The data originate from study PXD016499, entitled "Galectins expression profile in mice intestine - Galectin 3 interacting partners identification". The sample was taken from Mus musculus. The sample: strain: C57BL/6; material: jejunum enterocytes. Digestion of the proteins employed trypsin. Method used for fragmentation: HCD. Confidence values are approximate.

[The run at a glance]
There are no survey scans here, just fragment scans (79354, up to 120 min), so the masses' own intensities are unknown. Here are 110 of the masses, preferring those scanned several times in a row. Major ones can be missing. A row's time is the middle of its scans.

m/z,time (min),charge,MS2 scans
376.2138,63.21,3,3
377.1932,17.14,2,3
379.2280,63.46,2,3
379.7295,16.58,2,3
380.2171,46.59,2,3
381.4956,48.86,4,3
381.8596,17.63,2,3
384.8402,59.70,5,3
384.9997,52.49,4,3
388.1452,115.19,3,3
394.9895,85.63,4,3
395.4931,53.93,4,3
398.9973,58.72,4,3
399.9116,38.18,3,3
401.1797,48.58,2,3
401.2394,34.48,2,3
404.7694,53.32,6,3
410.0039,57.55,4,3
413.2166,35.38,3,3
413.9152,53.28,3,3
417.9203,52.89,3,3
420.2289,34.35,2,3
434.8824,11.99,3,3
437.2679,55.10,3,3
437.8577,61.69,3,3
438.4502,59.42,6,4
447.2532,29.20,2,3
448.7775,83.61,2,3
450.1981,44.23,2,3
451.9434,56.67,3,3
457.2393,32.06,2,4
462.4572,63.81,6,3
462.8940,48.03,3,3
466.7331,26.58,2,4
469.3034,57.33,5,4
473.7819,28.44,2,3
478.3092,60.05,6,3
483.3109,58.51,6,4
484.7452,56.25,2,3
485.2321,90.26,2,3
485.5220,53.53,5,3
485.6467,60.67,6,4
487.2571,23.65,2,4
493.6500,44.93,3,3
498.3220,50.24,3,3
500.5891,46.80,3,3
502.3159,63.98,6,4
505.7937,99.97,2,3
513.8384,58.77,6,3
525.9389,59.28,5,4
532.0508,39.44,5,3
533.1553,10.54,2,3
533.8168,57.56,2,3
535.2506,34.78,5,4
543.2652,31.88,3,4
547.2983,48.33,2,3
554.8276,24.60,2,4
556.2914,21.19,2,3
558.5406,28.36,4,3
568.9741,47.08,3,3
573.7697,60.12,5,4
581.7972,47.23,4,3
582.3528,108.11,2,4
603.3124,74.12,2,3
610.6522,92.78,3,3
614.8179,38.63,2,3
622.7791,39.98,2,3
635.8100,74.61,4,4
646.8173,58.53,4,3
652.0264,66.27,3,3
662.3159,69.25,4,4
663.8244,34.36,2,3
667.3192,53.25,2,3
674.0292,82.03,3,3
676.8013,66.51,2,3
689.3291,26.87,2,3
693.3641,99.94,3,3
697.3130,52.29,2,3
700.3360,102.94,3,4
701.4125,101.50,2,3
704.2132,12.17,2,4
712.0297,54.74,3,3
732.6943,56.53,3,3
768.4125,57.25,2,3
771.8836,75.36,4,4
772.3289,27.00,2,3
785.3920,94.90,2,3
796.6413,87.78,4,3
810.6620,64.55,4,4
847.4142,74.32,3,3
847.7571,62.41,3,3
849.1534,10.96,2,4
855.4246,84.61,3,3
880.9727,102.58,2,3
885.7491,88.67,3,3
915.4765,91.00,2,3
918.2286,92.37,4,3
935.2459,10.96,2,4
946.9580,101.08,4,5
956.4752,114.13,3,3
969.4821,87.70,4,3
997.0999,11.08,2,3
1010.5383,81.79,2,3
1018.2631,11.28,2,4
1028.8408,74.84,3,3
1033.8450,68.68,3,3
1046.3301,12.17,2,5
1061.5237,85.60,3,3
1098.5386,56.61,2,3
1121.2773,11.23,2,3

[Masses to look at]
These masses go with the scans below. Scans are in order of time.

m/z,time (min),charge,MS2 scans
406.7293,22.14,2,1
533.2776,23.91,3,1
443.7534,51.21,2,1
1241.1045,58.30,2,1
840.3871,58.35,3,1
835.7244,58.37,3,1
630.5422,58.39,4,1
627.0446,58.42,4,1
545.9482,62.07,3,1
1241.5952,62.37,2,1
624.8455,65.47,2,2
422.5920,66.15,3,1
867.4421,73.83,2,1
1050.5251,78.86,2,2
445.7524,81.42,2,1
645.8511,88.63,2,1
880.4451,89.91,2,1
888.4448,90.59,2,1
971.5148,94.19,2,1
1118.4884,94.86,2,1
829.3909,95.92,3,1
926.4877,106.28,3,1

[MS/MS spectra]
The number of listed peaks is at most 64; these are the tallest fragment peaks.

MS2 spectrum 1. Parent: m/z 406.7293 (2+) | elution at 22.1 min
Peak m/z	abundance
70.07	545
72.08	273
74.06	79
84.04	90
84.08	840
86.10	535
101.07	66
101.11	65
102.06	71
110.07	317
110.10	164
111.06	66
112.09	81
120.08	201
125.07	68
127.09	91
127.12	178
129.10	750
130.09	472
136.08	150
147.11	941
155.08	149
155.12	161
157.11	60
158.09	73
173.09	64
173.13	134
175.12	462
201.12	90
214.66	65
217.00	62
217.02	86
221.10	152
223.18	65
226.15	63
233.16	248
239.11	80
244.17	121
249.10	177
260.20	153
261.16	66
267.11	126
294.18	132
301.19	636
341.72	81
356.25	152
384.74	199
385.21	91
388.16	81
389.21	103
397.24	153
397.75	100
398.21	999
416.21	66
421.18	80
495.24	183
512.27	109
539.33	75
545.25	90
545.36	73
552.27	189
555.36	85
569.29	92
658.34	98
Proposed sequence: (+26)-KLEDGPK (90%)
Annotation:
  398.21 precursor-NH3²⁺
  147.11 y_1
  84.08 K-NH3 immonium
  129.10 y_1-H2O
  301.19 y_3
  70.07 P immonium
  86.10 L/I immonium
  130.09 y_1-NH3
  552.27 b_5-NH3
  495.24 b_4-NH3
  127.12 a_1
  155.12 b_1
  397.24 b_3
  155.08 GP internal
  244.17 y_2
  512.27 b_4
  658.34 y_6
  569.29 b_5
  127.09 GP-CO internal
  545.25 y_5
  84.04 E-H2O immonium
  102.06 E immonium
  416.21 y_4
  101.11 K immonium
  226.15 y_2-H2O

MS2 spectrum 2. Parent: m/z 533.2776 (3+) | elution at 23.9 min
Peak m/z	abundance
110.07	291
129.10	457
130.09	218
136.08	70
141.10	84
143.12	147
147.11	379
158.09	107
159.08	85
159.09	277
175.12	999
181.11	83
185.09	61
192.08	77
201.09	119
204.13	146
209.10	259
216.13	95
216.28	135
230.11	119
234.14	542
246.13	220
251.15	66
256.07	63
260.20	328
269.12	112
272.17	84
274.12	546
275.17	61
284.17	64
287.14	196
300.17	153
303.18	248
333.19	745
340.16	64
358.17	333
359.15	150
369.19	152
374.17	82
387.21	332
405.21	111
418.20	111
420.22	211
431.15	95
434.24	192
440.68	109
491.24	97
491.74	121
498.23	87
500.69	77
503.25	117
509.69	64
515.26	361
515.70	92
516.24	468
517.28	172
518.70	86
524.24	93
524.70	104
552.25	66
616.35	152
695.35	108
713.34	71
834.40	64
Proposed sequence: AHC(cam)LHQAFHVLHK (90%)
Annotation:
  129.10 y_1-H2O
  147.11 y_1
  110.07 H immonium
  209.10 b_2
  130.09 y_1-NH3
  616.35 y_5-NH3
  695.35 y_11²⁺
  181.11 a_2
  374.17 b_6²⁺
  284.17 y_2

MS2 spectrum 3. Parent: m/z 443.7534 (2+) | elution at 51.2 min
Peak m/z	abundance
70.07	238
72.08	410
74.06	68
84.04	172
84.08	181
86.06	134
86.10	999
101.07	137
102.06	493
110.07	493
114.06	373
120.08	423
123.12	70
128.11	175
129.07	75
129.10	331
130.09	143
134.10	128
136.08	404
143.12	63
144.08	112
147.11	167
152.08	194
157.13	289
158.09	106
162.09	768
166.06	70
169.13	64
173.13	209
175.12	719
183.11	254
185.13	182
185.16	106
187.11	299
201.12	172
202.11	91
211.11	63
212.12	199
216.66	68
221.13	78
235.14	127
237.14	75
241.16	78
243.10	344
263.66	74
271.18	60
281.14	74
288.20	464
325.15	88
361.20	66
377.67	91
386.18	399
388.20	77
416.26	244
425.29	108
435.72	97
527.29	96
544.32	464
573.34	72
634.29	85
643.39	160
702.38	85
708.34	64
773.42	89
Proposed sequence: LAEGLDIR (99%)
Annotation:
  86.10 L/I immonium
  175.12 y_1
  102.06 E immonium
  288.20 y_2
  157.13 a_2
  185.13 b_2
  84.04 E-H2O immonium
  158.09 y_1-NH3
  773.42 y_7
  702.38 y_6
  573.34 y_5
  271.18 y_2-NH3

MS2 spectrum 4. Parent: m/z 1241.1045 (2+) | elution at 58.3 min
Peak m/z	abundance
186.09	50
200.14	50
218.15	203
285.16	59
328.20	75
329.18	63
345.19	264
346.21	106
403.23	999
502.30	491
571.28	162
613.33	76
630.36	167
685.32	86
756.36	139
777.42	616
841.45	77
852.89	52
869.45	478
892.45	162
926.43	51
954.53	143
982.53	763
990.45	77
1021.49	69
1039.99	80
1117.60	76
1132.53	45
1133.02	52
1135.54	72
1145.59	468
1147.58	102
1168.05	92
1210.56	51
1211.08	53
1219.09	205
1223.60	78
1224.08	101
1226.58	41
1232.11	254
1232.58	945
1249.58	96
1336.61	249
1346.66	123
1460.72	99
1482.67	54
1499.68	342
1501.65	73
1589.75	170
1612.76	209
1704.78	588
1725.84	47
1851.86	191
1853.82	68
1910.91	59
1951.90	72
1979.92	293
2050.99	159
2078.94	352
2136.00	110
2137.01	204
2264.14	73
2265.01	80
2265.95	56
Proposed sequence: TSRPENAIIYSNNEDFQVGQAK (99%)
Annotation:
  403.23 y_4
  1232.58 precursor-NH3²⁺
  982.53 b_9
  777.42 y_7
  1704.78 b_15
  502.30 y_5
  869.45 b_8
  1145.59 b_10
  1499.68 y_13
  1979.92 b_17
  345.19 b_3
  1336.61 y_12
  1612.76 y_14
  2137.01 y_19
  218.15 y_2
  1851.86 b_16
  1589.75 b_14
  630.36 y_6
  892.45 y_8
  571.28 b_5
  954.53 a_9
  756.36 b_7
  1346.66 b_12
  2136.00 b_19
  346.21 y_3
  1460.72 b_13
  1249.58 y_11
  1168.05 b_21²⁺
  685.32 b_6
  1039.99 b_18²⁺
  841.45 a_8
  990.45 b_17²⁺
  613.33 y_6-NH3
  1117.60 a_10
  328.20 y_3-H2O
  1135.54 y_10
  1021.49 y_9
  329.18 y_3-NH3
  1910.91 y_17
  285.16 QVG internal
  852.89 b_15²⁺
  926.43 b_16²⁺
  200.14 y_2-H2O
  186.09 NA internal
  1725.84 y_15
  1132.53 b_20²⁺

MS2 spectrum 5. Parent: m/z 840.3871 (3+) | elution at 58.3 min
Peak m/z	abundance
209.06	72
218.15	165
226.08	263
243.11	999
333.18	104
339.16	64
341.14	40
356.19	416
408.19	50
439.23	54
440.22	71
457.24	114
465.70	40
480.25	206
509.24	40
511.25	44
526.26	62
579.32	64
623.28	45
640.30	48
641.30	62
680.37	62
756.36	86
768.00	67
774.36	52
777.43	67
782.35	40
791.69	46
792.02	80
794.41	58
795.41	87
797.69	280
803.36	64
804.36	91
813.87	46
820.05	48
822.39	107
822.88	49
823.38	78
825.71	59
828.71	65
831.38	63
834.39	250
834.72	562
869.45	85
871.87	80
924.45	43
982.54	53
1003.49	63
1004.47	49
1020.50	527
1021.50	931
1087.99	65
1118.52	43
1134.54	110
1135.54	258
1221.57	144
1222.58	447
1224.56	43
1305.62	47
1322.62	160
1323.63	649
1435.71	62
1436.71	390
Proposed sequence: unknown

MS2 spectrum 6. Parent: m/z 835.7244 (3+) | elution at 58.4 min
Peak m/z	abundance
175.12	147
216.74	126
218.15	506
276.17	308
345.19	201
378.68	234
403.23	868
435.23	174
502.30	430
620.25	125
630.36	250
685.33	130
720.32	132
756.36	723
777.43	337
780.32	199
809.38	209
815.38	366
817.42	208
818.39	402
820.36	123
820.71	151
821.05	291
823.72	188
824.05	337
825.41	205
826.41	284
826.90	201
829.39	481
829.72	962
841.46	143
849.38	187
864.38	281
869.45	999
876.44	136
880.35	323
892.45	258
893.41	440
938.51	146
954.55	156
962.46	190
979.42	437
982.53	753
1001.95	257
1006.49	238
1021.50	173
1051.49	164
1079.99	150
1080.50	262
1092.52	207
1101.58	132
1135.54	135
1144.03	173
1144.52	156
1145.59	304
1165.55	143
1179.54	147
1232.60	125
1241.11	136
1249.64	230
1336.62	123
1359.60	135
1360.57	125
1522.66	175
Proposed sequence: unidentified

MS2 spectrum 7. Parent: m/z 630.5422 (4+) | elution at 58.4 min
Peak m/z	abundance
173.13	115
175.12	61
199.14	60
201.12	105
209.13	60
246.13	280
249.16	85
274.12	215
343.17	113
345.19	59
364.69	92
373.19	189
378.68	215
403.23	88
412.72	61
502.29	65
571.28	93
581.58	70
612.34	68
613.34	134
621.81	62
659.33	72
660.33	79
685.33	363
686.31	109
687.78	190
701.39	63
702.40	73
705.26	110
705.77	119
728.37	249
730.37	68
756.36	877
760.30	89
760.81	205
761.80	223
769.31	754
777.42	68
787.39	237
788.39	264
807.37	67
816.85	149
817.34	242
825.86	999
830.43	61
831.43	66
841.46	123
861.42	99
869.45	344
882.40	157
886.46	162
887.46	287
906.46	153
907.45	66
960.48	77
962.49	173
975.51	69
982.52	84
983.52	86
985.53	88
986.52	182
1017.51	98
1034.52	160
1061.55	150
Proposed sequence: TSRPENAIIYSNNEDFQVGQAK with a calcium ion in place of two protons (+37.947 Da) (unlocalised) (40%)
Annotation:
  825.86 y_14²⁺
  756.36 b_7
  769.31 y_13²⁺
  685.33 b_6
  869.45 b_8
  728.37 a_7
  817.34 y_14-NH3²⁺
  378.68 b_7²⁺
  760.81 y_13-NH3²⁺
  687.78 y_12²⁺
  882.40 y_15²⁺
  816.85 y_14-H2O²⁺
  613.34 y_6-NH3
  841.46 a_8
  343.17 b_6²⁺
  201.12 y_2-NH3
  571.28 b_5
  760.30 y_13-H2O²⁺
  403.23 y_4
  777.42 y_7
  502.29 y_5
  345.19 b_3

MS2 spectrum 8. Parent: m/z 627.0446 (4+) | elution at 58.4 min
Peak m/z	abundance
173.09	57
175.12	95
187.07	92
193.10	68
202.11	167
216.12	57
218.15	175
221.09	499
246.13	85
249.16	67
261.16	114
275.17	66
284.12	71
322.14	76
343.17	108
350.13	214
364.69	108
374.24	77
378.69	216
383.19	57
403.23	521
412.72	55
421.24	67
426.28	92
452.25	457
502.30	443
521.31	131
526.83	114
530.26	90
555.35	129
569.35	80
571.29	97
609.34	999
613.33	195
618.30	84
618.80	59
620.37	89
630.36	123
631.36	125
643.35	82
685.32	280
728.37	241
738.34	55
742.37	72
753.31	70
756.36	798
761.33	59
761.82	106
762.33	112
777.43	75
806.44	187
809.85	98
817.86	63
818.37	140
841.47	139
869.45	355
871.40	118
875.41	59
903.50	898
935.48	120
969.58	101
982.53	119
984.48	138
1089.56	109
Proposed sequence: TSRPENAIIYSNNEDFQVGQAK with an aluminium ion in place of three protons (+23.958 Da); the site is not settled (40%)
Annotation:
  756.36 b_7
  403.23 y_4
  502.30 y_5
  869.45 b_8
  685.32 b_6
  728.37 a_7
  378.69 b_7²⁺
  613.33 y_6-NH3
  218.15 y_2
  630.36 y_6
  982.53 b_9
  762.33 y_13²⁺
  343.17 b_6²⁺
  809.85 y_14-H2O²⁺
  571.29 b_5
  777.43 y_7
  753.31 y_13-H2O²⁺
  875.41 y_15²⁺

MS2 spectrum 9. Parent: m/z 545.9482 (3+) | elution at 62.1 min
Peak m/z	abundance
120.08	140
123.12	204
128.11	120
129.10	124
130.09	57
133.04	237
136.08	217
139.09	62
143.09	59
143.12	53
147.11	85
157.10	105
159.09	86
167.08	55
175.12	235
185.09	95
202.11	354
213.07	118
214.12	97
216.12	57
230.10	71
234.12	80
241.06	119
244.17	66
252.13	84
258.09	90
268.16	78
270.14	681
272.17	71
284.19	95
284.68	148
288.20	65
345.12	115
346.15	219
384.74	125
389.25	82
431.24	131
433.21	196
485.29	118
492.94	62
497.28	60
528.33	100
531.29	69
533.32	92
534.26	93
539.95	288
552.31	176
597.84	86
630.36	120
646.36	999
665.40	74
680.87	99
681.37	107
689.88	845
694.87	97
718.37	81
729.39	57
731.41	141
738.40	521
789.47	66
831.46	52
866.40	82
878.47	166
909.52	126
Proposed sequence: C(cam)PSPERPFLYTLR (99%)
Annotation:
  646.36 y_10²⁺
  689.88 y_11²⁺
  738.40 y_12²⁺
  539.95 precursor-H2O³⁺
  133.04 a_1
  175.12 y_1
  136.08 Y immonium
  552.31 y_4
  120.08 F immonium
  431.24 y_10³⁺
  909.52 y_7
  345.12 b_3
  681.37 y_11-NH3²⁺
  157.10 PS-CO internal
  680.87 y_11-H2O²⁺
  185.09 PS internal
  533.32 y_8²⁺
  258.09 b_2
  597.84 y_9²⁺
  389.25 y_3
  665.40 y_5
  230.10 a_2
  288.20 y_2
  729.39 y_12-H2O²⁺
  167.08 PS-H2O internal

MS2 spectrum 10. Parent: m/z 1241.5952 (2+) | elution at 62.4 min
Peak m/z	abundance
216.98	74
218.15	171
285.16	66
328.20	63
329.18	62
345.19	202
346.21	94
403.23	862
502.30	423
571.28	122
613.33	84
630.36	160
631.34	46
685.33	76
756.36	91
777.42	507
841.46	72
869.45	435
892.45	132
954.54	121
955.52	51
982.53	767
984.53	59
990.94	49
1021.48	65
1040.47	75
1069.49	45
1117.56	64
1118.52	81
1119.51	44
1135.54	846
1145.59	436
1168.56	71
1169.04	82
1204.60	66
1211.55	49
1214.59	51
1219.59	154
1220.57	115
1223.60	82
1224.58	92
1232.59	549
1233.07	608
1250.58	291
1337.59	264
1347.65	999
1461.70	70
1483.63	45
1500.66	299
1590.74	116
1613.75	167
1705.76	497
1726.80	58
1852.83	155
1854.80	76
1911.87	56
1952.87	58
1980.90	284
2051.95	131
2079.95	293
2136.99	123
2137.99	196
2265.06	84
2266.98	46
Against scan 4, the neutral mass is about 0.98 Da heavier. Recurring here: that scan's y_3, y_4, y_5, y_6, y_7, y_8, y_9 and y_10. Shifted by that mass: that scan's b_12 to 1347.65, b_13 to 1461.70, b_14 to 1590.74, b_15 to 1705.76, b_16 to 1852.83.
Proposed sequence: TSRPENAIIYSN(deam)NEDFQVGQAK (99%)
Annotation:
  1347.65 b_12
  403.23 y_4
  1135.54 y_10
  982.53 b_9
  1233.07 precursor-NH3²⁺
  1232.59 precursor-H2O²⁺
  777.42 y_7
  1705.76 b_15
  1145.59 b_10
  869.45 b_8
  502.30 y_5
  1500.66 y_13
  2079.95 b_18
  1250.58 y_11
  1980.90 b_17
  1337.59 y_12
  345.19 b_3
  2137.99 y_19
  218.15 y_2
  1613.75 y_14
  630.36 y_6
  1852.83 b_16
  892.45 y_8
  2136.99 b_19
  571.28 b_5
  954.54 a_9
  1590.74 b_14
  346.21 y_3
  756.36 b_7
  2265.06 b_20
  613.33 y_6-NH3
  1118.52 y_10-NH3
  685.33 b_6
  1040.47 b_18²⁺
  1168.56 b_21²⁺
  1461.70 b_13
  285.16 QVG internal
  1021.48 y_9
  328.20 y_3-H2O
  329.18 y_3-NH3
  1726.80 y_15
  1911.87 y_17
  990.94 b_17²⁺
  1069.49 y_19²⁺
  1483.63 y_13-NH3

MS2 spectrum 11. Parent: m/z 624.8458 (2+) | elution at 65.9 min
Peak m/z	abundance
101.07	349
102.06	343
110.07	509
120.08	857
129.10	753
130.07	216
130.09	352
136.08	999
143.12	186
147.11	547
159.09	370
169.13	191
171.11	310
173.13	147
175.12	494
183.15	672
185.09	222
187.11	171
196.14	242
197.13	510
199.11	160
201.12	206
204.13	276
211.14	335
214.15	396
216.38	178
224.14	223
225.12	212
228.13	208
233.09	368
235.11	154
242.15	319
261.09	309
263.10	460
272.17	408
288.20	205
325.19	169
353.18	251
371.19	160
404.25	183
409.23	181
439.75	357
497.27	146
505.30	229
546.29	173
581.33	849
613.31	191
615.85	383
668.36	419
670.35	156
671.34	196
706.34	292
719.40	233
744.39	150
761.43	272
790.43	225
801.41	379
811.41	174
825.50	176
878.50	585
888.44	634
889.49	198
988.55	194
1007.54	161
Proposed sequence: QLEPIYTSLGK (99%)
Annotation:
  136.08 Y immonium
  581.33 b_5
  129.10 y_1-H2O
  878.50 y_8
  147.11 y_1
  668.36 y_6
  214.15 a_2
  615.85 precursor-H2O²⁺
  439.75 y_8²⁺
  130.09 y_1-NH3
  101.07 a_1
  102.06 E immonium
  242.15 b_2
  204.13 y_2
  353.18 b_3-H2O
  505.30 y_5
  224.14 b_2-H2O
  225.12 b_2-NH3
  404.25 y_4
  187.11 y_2-NH3
  1007.54 y_9
  744.39 b_6

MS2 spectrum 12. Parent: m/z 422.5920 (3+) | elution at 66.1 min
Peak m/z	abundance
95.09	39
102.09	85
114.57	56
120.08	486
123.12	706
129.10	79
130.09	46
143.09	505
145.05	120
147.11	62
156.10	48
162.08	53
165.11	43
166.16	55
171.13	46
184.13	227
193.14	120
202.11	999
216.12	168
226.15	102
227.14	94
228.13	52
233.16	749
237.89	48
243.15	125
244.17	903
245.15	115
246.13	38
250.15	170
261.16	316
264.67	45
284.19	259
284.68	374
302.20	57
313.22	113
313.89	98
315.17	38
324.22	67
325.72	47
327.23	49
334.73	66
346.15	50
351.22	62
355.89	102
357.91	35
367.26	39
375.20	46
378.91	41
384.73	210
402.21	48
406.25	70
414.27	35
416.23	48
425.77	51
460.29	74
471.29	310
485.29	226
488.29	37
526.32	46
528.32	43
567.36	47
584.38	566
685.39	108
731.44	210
Proposed sequence: (cam)-LGINLLGGPLGGK (35%)
Annotation:
  261.16 y_3
  471.29 y_5
  243.15 y_3-H2O
  313.22 a_3
  129.10 y_1-H2O
  406.25 y_9²⁺
  147.11 y_1
  228.13 b_2
  130.09 y_1-NH3
  264.67 y_6²⁺
  528.32 y_6

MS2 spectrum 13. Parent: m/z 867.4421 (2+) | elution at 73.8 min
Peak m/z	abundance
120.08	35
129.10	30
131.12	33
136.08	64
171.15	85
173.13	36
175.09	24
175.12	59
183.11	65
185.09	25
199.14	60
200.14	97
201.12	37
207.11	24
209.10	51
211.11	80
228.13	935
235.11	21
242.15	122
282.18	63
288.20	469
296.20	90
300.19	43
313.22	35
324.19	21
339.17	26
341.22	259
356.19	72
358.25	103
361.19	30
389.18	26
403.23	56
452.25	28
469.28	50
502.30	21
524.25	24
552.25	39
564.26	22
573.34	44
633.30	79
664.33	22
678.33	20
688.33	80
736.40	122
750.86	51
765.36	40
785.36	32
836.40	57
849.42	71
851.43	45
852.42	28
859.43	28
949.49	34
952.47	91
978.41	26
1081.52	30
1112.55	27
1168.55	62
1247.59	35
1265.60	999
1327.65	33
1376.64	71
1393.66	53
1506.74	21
Proposed sequence: LNIQPSETDYAVDIR (99%)
Annotation:
  1265.60 y_11
  228.13 b_2
  288.20 y_2
  341.22 b_3
  736.40 y_6
  242.15 IQ internal
  200.14 a_2
  952.47 y_8
  211.11 b_2-NH3
  688.33 y_12-H2O²⁺
  633.30 y_11²⁺
  356.19 NIQ internal
  1376.64 y_12-NH3
  136.08 Y immonium
  1168.55 y_10
  175.12 y_1
  403.23 y_3
  1393.66 y_12
  469.28 b_4
  851.43 y_7
  573.34 y_5
  1247.59 y_11-H2O
  313.22 a_3
  1081.52 y_9
  452.25 b_4-NH3
  185.09 PS internal
  207.11 YA-CO internal
  502.30 y_4
  1506.74 y_13
  324.19 b_3-NH3
  235.11 YA internal

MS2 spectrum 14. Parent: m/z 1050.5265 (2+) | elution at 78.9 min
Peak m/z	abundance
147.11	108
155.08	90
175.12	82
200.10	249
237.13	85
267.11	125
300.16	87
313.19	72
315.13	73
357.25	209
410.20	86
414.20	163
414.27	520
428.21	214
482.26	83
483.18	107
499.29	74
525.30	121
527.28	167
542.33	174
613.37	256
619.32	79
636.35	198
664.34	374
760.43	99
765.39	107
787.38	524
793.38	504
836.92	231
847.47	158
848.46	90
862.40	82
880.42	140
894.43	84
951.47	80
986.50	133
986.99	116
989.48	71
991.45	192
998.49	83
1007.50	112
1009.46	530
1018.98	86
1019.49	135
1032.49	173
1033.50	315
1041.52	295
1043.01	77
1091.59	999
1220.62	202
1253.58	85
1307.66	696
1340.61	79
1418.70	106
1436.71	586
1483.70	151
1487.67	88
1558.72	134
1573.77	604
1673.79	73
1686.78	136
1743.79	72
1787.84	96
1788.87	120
Proposed sequence: GAALDVHESEPFSFAQGPLK (99%)
Annotation:
  1091.59 y_10
  1307.66 y_12
  1573.77 y_14
  1436.71 y_13
  1009.46 b_10
  787.38 y_14²⁺
  414.27 y_4
  793.38 b_8
  664.34 b_7
  1041.52 precursor-H2O²⁺
  613.37 y_6
  200.10 b_3
  836.92 y_15²⁺
  428.21 b_5
  357.25 y_3
  1220.62 y_11
  636.35 a_7
  991.45 b_10-H2O
  542.33 y_5
  527.28 b_6
  847.47 y_8
  880.42 b_9
  1686.78 b_16
  1558.72 b_15
  986.50 y_18²⁺
  267.11 HE internal
  525.30 y_5-NH3
  147.11 y_1
  765.39 a_8
  483.18 HESE internal
  1418.70 y_13-H2O
  760.43 y_7
  155.08 GP internal
  1487.67 b_14
  300.16 ALD internal
  410.20 b_5-H2O
  1253.58 b_12
  237.13 VH internal
  894.43 y_16²⁺
  862.40 b_9-H2O
  1340.61 b_13
  499.29 a_6
  1743.79 b_17
  313.19 b_4

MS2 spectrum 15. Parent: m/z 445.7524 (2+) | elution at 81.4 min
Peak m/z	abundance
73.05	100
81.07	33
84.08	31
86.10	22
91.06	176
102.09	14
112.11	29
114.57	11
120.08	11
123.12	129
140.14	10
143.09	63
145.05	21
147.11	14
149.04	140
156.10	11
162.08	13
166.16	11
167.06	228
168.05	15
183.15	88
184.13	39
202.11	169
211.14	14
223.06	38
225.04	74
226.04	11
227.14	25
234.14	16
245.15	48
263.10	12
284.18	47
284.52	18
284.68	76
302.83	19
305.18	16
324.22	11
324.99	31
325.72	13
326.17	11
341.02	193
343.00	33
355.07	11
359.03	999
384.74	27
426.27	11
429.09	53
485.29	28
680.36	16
Proposed sequence: (+26)-ALDFIASK (40%)
Annotation:
  183.15 a_2
  84.08 K-NH3 immonium
  86.10 L/I immonium
  234.14 y_2
  305.18 y_3
  680.36 y_6
  147.11 y_1
  211.14 b_2
  326.17 b_3
  120.08 F immonium

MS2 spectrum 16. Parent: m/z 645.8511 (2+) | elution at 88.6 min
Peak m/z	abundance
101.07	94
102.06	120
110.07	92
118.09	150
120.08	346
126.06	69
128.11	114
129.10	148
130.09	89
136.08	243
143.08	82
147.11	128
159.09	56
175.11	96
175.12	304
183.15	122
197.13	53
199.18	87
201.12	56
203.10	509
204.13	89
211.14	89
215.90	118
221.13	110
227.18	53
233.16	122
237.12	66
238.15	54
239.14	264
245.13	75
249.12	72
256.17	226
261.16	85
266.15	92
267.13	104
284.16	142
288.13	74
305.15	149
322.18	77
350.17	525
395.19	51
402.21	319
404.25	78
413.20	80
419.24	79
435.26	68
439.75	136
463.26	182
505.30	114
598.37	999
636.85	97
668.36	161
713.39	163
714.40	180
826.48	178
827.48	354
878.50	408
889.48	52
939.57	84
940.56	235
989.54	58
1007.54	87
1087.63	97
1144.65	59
Against scan 11, the neutral mass is about 42.01 Da heavier. The peaks in common include that scan's y_1, y_2, y_4, y_5, y_6, y_8, y_8²⁺ and y_9. Moved by the same mass: scan 11's b_2 to 284.16.
Proposed sequence: (ac)-QLEPIYTSLGK (50%)
Annotation:
  878.50 y_8
  136.08 Y immonium
  256.17 a_2
  668.36 y_6
  129.10 y_1-H2O
  284.16 b_2
  439.75 y_8²⁺
  147.11 y_1
  102.06 E immonium
  505.30 y_5
  267.13 b_2-NH3
  636.85 precursor-H2O²⁺
  101.07 Q immonium
  266.15 b_2-H2O
  130.09 y_1-NH3
  204.13 y_2
  1007.54 y_9
  143.08 a_1
  413.20 b_3
  404.25 y_4
  395.19 b_3-H2O

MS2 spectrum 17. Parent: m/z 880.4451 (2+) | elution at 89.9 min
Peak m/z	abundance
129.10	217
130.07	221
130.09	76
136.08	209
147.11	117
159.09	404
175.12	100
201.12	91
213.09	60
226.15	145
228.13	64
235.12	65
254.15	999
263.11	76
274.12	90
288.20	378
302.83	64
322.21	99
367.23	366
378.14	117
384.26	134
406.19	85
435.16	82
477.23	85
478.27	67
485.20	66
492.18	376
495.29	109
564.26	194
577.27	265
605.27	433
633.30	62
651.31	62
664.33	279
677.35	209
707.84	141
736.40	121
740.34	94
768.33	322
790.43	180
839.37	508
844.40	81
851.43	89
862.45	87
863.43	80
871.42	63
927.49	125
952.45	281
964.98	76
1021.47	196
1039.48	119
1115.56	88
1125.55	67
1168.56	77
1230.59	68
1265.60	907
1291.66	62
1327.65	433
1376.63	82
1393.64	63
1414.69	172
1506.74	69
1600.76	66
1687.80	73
Compared with scan 13, this peptide measures about 26.01 Da heavier. Recurring here: scan 13's y_1, y_2, y_6, y_7, y_11, y_11²⁺ and y_13. Moved by the same mass: scan 13's b_3 to 367.23, b_4 to 495.29.
Proposed sequence: (+26)-LNIQPSETDYAVDIR (85%)
Annotation:
  254.15 b_2
  1265.60 y_11
  288.20 y_2
  367.23 b_3
  136.08 Y immonium
  226.15 a_2
  736.40 y_6
  495.29 b_4
  175.12 y_1
  851.43 y_7
  1376.63 y_12-NH3
  1506.74 y_13
  478.27 b_4-NH3
  633.30 y_11²⁺

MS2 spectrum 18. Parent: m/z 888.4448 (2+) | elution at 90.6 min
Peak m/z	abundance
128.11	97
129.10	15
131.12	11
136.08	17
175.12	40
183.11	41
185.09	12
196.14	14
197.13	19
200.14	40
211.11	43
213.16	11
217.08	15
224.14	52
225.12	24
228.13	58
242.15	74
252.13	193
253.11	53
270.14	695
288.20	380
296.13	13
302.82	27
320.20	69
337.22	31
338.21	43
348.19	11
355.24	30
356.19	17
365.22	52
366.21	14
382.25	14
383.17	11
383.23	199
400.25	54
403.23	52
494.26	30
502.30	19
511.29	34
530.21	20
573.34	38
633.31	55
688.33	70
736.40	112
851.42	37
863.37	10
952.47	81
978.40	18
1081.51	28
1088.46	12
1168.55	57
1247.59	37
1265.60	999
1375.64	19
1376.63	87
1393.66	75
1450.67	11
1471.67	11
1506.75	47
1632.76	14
Proposed sequence: (ac)-LNIQPSETDYAVDIR (35%)
Annotation:
  1265.60 y_11
  270.14 b_2
  288.20 y_2
  383.23 b_3
  252.13 b_2-H2O
  736.40 y_6
  128.11 a_1
  1376.63 y_12-NH3
  952.47 y_8
  1393.66 y_12
  242.15 a_2
  688.33 y_12-H2O²⁺
  228.13 NI internal
  1168.55 y_10
  633.31 y_11²⁺
  253.11 b_2-NH3
  365.22 b_3-H2O
  403.23 y_3
  1506.75 y_13
  175.12 y_1
  200.14 NI-CO internal
  573.34 y_5
  851.42 y_7
  1247.59 y_11-H2O
  511.29 b_4
  355.24 a_3
  494.26 b_4-NH3
  1081.51 y_9
  530.21 PSETD internal
  502.30 y_4
  1375.64 y_12-H2O
  136.08 Y immonium
  356.19 NIQ internal
  217.08 SE internal
  185.09 PS internal

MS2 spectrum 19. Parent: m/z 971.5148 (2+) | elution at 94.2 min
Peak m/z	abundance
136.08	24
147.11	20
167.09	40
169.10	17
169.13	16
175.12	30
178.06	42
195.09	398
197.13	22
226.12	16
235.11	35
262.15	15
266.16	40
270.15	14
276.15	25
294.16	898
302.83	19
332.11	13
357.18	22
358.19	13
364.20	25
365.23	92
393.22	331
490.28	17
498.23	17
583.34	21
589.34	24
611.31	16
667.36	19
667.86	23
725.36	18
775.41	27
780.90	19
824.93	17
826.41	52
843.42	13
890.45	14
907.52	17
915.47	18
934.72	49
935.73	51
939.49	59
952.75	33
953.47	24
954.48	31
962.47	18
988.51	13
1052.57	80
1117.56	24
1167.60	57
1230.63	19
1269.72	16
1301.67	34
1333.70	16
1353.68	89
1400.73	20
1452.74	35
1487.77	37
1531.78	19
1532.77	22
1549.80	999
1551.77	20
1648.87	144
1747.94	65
Proposed sequence: GHVVPVWDILTSNYVSR (99%)
Annotation:
  1549.80 y_13
  294.16 b_3
  195.09 b_2
  393.22 b_4
  1648.87 y_14
  365.23 a_4
  1353.68 y_11
  1052.57 y_9
  1747.94 y_15
  939.49 y_8
  1167.60 y_10
  826.41 y_7
  266.16 a_3
  167.09 a_2
  1452.74 y_12
  175.12 y_1
  276.15 b_3-H2O
  136.08 Y immonium
  589.34 b_6
  197.13 VP internal
  1532.77 y_13-NH3
  1400.73 b_13-H2O
  1531.78 y_13-H2O
  725.36 y_6
  490.28 b_5
  498.23 PVWD internal
  824.93 y_14²⁺
  169.13 VP-CO internal
  262.15 y_2
  890.45 b_8
Apparently also in the isolation window: LENVSVALEFLDHESIK/2 at m/z 972.01, with y_1 147.11, b_3 357.18, y_8 988.51, y_9 1117.56, y_11 1301.67, y_13 1487.77

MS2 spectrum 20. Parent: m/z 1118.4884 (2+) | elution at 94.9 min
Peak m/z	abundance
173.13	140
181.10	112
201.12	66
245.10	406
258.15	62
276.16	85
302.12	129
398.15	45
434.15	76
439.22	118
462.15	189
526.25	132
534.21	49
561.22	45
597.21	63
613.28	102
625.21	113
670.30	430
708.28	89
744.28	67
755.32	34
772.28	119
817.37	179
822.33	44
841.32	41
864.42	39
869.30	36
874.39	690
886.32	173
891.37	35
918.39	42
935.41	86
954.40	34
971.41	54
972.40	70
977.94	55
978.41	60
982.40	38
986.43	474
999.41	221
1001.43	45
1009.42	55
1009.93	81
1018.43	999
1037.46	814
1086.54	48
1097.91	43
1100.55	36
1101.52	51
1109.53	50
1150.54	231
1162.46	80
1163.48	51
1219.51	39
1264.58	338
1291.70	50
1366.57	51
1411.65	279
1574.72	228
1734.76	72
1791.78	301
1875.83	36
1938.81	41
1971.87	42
Proposed sequence: SLPM(ox)GC(cam)YFNIYGFGSSYEK (99%)
Annotation:
  1018.43 y_17²⁺
  1037.46 y_9
  874.39 y_8
  986.43 y_17-CH4SO²⁺
  670.30 y_6
  245.10 PM(ox) internal
  1264.58 y_11
  1791.78 y_15
  1411.65 y_12
  1150.54 y_10
  1574.72 y_13
  462.15 PM(ox)GC(cam) internal
  817.37 y_7
  173.13 a_2
  526.25 y_4
  302.12 PM(ox)G internal
  772.28 PM(ox)GC(cam)YF internal
  439.22 y_3
  613.28 y_5
  276.16 y_2
  972.40 b_8
  201.12 b_2
  258.15 y_2-H2O
  1971.87 y_17-CH4SO
  1938.81 y_16

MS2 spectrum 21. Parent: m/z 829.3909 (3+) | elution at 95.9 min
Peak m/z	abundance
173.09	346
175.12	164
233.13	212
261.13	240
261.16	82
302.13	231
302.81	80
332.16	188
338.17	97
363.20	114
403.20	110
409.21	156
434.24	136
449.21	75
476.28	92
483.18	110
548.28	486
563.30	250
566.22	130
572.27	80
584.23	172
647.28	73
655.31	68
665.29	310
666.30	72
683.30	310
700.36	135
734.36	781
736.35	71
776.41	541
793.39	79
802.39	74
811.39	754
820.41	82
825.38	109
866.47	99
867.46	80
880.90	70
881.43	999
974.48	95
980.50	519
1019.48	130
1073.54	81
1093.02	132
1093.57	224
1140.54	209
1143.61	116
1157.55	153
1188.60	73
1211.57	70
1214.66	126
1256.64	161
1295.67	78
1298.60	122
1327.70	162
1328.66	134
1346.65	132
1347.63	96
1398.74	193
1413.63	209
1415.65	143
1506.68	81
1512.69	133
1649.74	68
Proposed sequence: TAEFFLQHVDSAC(cam)VFWNASTR (99%)
Annotation:
  881.43 y_7
  734.36 y_6
  980.50 y_8
  548.28 y_5
  173.09 b_2
  302.13 b_3
  1413.63 y_12
  1140.54 y_9
  175.12 y_1
  1157.55 y_19²⁺
  434.24 y_4
  1512.69 y_13
  1093.02 y_18²⁺
  1346.65 b_12
  1019.48 y_17²⁺
  1298.60 y_11
  363.20 y_3
  825.38 y_14²⁺
  974.48 b_8
  1073.54 b_9
  1506.68 b_13
  449.21 b_4
  1211.57 y_10
  880.90 y_15-NH3²⁺
  1649.74 y_14
Apparently also in the isolation window: M(ox)LAAYLYEVSQLKN/2 at m/z 829.92, with b_2 261.13, y_2 261.16, b_3 332.16, b_4 403.20, y_11 1327.70, y_12 1398.74

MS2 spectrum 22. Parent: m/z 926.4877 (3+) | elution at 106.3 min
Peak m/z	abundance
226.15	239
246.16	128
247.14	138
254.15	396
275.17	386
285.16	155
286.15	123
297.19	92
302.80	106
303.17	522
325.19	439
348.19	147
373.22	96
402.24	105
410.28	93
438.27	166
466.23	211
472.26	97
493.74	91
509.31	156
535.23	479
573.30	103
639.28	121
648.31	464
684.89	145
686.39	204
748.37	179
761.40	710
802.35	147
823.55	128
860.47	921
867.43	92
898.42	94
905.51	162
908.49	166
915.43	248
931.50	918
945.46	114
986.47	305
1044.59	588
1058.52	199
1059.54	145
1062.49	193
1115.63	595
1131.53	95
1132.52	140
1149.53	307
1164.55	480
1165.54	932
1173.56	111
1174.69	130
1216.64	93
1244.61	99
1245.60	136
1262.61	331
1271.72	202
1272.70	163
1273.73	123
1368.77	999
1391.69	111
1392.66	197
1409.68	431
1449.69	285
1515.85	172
Proposed sequence: VFTPGQGNNAYIFPGVALAVILC(cam)EAR (99%)
Annotation:
  1368.77 y_13
  860.47 y_7
  931.50 y_8
  761.40 y_6
  1115.63 y_10
  1044.59 y_9
  535.23 y_4
  648.31 y_5
  325.19 PGVA internal
  1409.68 b_13
  254.15 PGV internal
  1262.61 b_12
  1149.53 b_11
  986.47 b_10
  915.43 b_9
  1271.72 y_12
  1392.66 b_13-NH3
  1515.85 y_14
  438.27 PGVAL internal
  509.31 PGVALA internal
  348.19 b_3
  684.89 y_13²⁺
  247.14 b_2
  1245.60 b_12-H2O+i
  246.16 y_2
  1391.69 b_13-H2O
  1244.61 b_12-H2O

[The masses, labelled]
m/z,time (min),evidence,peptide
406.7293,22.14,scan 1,(+26)-KLEDGPK
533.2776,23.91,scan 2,AHC(cam)LHQAFHVLHK
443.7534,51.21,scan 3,LAEGLDIR
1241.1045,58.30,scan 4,TSRPENAIIYSNNEDFQVGQAK
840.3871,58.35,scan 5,unassigned
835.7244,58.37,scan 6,unassigned
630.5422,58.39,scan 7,"TSRPENAIIYSNNEDFQVGQAK and a calcium ion in place of two protons (+37.947 Da), position not fixed by the fragments (only a guess)"
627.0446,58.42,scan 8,"TSRPENAIIYSNNEDFQVGQAK and an aluminium ion in place of three protons (+23.958 Da), position not fixed by the fragments (only a guess)"
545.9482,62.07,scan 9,C(cam)PSPERPFLYTLR
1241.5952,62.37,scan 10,TSRPENAIIYSN(deam)NEDFQVGQAK
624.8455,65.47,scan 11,QLEPIYTSLGK
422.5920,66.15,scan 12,(cam)-LGINLLGGPLGGK (only a guess)
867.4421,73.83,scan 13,LNIQPSETDYAVDIR
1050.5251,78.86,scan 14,GAALDVHESEPFSFAQGPLK
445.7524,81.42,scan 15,(+26)-ALDFIASK (only a guess)
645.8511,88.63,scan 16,(ac)-QLEPIYTSLGK (uncertain)
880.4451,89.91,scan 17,(+26)-LNIQPSETDYAVDIR
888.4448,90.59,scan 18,(ac)-LNIQPSETDYAVDIR (only a guess)
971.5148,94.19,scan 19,GHVVPVWDILTSNYVSR
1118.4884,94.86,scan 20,SLPM(ox)GC(cam)YFNIYGFGSSYEK
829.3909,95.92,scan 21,TAEFFLQHVDSAC(cam)VFWNASTR
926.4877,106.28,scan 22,VFTPGQGNNAYIFPGVALAVILC(cam)EAR